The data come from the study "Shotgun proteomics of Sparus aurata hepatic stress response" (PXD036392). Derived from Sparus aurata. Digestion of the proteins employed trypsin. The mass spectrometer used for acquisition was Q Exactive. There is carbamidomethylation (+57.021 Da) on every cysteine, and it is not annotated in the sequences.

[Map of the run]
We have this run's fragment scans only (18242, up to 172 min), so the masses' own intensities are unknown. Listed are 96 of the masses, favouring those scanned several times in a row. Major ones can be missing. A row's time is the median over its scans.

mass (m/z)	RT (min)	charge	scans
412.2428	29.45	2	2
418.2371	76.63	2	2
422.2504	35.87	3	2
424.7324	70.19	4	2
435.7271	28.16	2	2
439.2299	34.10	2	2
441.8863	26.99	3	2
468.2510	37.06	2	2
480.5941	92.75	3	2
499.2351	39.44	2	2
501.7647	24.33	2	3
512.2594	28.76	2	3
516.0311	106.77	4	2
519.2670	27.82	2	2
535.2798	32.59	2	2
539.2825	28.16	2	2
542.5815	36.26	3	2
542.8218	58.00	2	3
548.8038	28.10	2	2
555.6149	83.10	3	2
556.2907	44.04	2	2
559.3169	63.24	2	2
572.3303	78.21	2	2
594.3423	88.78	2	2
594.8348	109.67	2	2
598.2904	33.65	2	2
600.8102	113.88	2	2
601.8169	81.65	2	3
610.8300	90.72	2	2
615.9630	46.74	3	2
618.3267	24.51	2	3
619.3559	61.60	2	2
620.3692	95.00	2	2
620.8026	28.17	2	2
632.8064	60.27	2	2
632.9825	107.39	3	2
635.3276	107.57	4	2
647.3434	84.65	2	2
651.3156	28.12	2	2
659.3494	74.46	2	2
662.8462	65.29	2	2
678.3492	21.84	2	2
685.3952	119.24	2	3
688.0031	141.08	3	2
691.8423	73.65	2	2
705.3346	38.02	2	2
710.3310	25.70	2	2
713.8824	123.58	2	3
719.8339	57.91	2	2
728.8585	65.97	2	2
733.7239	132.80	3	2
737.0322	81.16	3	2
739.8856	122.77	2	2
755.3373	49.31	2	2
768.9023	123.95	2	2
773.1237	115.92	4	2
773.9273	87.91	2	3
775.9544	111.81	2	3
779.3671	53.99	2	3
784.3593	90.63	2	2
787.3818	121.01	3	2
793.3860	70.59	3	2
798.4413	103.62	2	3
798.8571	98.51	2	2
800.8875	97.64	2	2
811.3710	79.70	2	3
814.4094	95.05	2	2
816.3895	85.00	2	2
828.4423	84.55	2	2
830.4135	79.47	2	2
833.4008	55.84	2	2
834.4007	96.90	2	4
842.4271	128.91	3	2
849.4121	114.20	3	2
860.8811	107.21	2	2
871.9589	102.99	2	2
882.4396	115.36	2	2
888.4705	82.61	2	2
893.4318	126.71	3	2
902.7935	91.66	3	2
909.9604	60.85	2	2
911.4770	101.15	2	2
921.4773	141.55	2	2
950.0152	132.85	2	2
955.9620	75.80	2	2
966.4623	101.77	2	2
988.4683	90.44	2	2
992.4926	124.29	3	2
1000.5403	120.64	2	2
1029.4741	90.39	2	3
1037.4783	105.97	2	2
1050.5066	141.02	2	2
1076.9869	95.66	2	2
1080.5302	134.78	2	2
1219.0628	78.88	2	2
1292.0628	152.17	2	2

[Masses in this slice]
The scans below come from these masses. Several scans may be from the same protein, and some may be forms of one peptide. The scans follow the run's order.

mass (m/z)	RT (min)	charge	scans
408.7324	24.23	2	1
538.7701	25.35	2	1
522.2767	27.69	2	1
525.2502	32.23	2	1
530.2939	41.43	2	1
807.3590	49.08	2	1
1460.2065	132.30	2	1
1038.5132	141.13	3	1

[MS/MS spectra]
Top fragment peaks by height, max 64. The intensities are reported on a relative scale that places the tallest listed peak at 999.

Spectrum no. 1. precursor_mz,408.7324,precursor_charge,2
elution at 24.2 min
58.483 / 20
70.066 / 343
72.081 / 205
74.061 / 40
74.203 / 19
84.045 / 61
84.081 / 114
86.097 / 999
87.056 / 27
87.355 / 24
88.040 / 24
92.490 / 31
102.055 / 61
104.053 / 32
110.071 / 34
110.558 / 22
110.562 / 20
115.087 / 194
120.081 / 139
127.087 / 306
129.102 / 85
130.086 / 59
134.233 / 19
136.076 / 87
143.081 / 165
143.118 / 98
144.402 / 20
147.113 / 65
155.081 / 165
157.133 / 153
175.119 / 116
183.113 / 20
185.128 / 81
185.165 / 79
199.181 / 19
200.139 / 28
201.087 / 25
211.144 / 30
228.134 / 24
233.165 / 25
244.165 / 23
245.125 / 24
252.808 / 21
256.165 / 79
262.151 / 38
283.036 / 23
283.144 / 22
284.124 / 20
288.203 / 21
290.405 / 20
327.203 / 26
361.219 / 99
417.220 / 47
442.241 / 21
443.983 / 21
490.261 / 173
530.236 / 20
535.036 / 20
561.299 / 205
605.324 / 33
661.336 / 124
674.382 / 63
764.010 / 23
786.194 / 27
Peak assignments: {"175.119": "y1+", "262.151": "y2+", "361.219": "y3+", "490.261": "y4+", "561.299": "y5+", "674.382": "y6+", "143.081": "b2+", "256.165": "b3+", "327.203": "b4+", "245.125": "y2-NH3+", "115.087": "a2+", "157.133": "internal AL-CO", "185.128": "internal AL", "201.087": "internal AE", "72.081": "imm. V", "84.045": "imm. E-H2O", "86.097": "imm. L/I", "102.055": "imm. E"}
Candidate: AALAEVSR, probability 99%

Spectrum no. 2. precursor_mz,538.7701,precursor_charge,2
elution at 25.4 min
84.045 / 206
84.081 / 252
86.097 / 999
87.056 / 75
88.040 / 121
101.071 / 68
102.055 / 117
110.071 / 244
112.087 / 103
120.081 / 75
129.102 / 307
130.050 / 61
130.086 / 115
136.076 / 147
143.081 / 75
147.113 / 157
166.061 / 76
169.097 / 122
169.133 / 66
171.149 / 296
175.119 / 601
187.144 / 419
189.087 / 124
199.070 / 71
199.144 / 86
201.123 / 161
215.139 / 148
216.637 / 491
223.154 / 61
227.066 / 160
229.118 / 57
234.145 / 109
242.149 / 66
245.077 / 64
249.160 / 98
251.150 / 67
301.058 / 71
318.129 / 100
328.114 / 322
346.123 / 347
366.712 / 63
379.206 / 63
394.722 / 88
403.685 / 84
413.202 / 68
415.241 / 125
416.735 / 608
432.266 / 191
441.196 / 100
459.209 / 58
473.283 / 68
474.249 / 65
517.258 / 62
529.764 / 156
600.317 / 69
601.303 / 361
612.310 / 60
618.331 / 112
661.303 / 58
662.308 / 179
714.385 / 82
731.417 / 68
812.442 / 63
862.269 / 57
Peak assignments: {"175.119": "y1+", "432.266": "y3+", "618.331": "y5+", "731.417": "y6+", "416.735": "y7++", "474.249": "y8++", "130.050": "b1+", "245.077": "b2+", "346.123": "b3+", "459.209": "b4+", "415.241": "y3-NH3+", "600.317": "y5-H2O+", "601.303": "y5-NH3+", "714.385": "y6-NH3+", "227.066": "b2-H2O+", "328.114": "b3-H2O+", "441.196": "b4-H2O+", "102.055": "a1+", "318.129": "a3+", "529.764": "precursor-H2O++", "187.144": "internal TI-CO", "215.139": "internal TI", "86.097": "imm. L/I", "88.040": "imm. D", "112.087": "imm. R-NH3"}
Candidate: [Acetyl]-SDTIADTRR, probability 99%

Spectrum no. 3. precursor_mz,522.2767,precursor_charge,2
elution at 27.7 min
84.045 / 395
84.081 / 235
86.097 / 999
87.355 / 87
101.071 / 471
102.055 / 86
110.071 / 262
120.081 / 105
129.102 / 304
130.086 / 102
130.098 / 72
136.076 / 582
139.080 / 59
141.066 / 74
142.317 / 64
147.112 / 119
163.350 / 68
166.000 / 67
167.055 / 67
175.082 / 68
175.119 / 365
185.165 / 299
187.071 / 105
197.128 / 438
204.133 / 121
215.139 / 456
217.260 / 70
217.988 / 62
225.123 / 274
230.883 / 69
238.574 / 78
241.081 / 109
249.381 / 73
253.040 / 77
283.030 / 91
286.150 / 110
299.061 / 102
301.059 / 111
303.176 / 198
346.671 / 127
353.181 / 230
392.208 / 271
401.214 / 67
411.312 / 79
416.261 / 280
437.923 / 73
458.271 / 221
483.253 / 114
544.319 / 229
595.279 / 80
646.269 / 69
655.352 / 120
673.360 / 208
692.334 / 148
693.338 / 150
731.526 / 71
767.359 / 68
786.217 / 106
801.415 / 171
Peak assignments: {"175.119": "y1+", "303.176": "y2+", "416.261": "y3+", "544.319": "y4+", "673.360": "y5+", "801.415": "y6+", "401.214": "y6++", "286.150": "y2-NH3+", "655.352": "y5-H2O+", "392.208": "y6-H2O++", "225.123": "b2-H2O+", "353.181": "b3-H2O+", "102.055": "a1+", "215.139": "a2+", "84.045": "imm. E-H2O", "86.097": "imm. L/I", "101.071": "imm. Q"}
Candidate: ELQEQLQR, probability 95%

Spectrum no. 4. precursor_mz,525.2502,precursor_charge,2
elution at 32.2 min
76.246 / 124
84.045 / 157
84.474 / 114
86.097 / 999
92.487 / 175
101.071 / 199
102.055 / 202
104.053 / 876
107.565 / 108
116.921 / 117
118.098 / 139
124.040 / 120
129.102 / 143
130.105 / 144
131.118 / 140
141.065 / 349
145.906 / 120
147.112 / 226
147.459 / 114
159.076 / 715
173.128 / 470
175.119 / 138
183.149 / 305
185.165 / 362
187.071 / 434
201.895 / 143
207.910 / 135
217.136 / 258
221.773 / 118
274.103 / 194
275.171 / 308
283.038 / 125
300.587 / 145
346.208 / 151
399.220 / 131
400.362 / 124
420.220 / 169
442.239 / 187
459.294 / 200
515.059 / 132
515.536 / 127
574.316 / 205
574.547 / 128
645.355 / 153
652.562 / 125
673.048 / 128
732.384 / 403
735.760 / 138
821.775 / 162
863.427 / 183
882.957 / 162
Peak assignments: {"147.112": "y1+", "275.171": "y3+", "346.208": "y4+", "459.294": "y5+", "574.316": "y6+", "645.355": "y7+", "732.384": "y8+", "863.427": "y9+", "187.071": "b2+", "129.102": "y1-H2O+", "159.076": "a2+", "274.103": "internal SAD", "84.045": "imm. E-H2O", "86.097": "imm. L/I", "102.055": "imm. E", "104.053": "imm. M"}
Candidate: GEMSADLAGAK, probability 99%

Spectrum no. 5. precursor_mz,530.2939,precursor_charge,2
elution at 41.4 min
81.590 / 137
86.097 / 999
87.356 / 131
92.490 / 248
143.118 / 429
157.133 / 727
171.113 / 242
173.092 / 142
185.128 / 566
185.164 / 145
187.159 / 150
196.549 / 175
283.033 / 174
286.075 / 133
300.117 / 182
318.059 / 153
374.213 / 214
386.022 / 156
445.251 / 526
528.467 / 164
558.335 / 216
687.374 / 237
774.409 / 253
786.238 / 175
Peak assignments: {"374.213": "y3+", "445.251": "y4+", "558.335": "y5+", "687.374": "y6+", "774.409": "y7+", "185.128": "b2+", "157.133": "a2+", "86.097": "imm. L/I"}
Candidate: ALTSELAQAR, probability 99%

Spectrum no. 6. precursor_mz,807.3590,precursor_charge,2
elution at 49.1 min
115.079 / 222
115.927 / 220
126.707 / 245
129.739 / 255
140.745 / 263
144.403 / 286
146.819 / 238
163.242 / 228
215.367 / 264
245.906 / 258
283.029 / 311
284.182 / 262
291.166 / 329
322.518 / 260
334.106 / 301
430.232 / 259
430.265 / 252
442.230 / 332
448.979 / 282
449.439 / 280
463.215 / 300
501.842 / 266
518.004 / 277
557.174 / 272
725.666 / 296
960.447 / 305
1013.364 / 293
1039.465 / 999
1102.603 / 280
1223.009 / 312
Peak assignments: {"291.166": "y3+", "1039.465": "y10+"}
Candidate: AASMDVSSENPSFGSK, probability 60%

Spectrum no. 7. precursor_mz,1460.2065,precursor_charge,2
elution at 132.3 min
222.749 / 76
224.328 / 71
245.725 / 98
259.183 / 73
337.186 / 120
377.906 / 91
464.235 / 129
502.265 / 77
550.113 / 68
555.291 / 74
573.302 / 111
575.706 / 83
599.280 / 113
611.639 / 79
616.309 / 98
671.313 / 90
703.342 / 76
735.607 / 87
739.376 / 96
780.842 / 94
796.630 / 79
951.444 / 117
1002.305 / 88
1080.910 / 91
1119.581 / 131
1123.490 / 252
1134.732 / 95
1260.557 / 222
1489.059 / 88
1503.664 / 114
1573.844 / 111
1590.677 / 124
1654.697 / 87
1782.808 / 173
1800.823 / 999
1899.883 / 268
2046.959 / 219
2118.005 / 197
Peak assignments: {"464.235": "y4+", "951.444": "y8+", "1123.490": "y10+", "1260.557": "y11+", "1503.664": "y13+", "1590.677": "y14+", "1800.823": "y16+", "1899.883": "y17+", "2046.959": "y18+", "2118.005": "y19+", "616.309": "b6+", "703.342": "b7+", "1119.581": "b11+", "1782.808": "y16-H2O+", "599.280": "b6-NH3+", "573.302": "internal PASVAF"}
Candidate: IGYNPASVAFVPISGWHGDNMLETSEK, probability 90%

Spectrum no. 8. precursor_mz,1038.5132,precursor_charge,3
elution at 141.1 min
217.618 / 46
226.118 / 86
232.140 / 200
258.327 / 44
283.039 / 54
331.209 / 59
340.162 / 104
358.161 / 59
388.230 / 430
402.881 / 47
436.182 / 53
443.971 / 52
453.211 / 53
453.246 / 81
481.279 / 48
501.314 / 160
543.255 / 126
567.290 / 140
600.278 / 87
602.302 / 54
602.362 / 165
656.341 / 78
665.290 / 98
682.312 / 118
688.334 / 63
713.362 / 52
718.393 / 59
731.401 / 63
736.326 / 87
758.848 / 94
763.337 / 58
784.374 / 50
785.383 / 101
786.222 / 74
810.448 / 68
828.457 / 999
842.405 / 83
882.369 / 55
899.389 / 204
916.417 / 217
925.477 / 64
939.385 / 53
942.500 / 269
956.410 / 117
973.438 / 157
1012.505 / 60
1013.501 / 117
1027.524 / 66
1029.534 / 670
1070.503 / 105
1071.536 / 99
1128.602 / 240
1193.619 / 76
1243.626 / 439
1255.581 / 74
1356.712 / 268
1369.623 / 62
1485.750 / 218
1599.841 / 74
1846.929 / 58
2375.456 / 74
Peak assignments: {"232.140": "y2+", "331.209": "y3+", "388.230": "y4+", "501.314": "y5+", "602.362": "y6+", "731.401": "y7+", "828.457": "y8+", "942.500": "y9+", "1029.534": "y10+", "1128.602": "y11+", "1243.626": "y12+", "1356.712": "y13+", "1485.750": "y14+", "226.118": "b2+", "340.162": "b3+", "453.246": "b4+", "567.290": "b5+", "682.312": "b6+", "916.417": "b8+", "973.438": "b9+", "810.448": "y8-H2O+", "925.477": "y9-NH3+", "1012.505": "y10-NH3+", "665.290": "b6-NH3+", "736.326": "b7-NH3+", "899.389": "b8-NH3+", "956.410": "b9-NH3+", "358.161": "internal EID", "543.255": "internal PPSNF", "656.341": "internal PPSNFL", "688.334": "internal PSNFLE"}
Candidate: PQNLNDAYGPPSNFLEIDVSNPETIGVGR, probability 99%

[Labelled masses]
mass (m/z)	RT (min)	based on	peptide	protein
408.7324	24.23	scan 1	AALAEVSR	TPP2
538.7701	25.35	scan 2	[Acetyl]-SDTIADTRR	SNX3
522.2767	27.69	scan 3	ELQEQLQR	EZR
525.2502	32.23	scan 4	GEMSADLAGAK	ASPG
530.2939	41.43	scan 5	ALTSELAQAR	EZR
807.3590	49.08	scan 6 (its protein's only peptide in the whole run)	AASMDVSSENPSFGSK (uncertain)	Si:dkeyp-104h9.5 (A0A671WVG8), if the peptide is right (rests on one peptide)
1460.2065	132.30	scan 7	IGYNPASVAFVPISGWHGDNMLETSEK	Elongation factor 1-alpha (A0A671YVJ2)
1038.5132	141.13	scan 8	PQNLNDAYGPPSNFLEIDVSNPETIGVGR	SNX3

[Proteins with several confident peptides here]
- Scans 2 and 8: 2 peptides of Sorting nexin 3 (SNX3, A0A671V4H4). These scans cover residues 2-10 and 15-43 of its 162 residues.
- Scans 3 and 5: 2 peptides of Ezrin b (EZR, A0A671VIE1). These scans cover residues 437-444 and 605-614 of its 658 residues.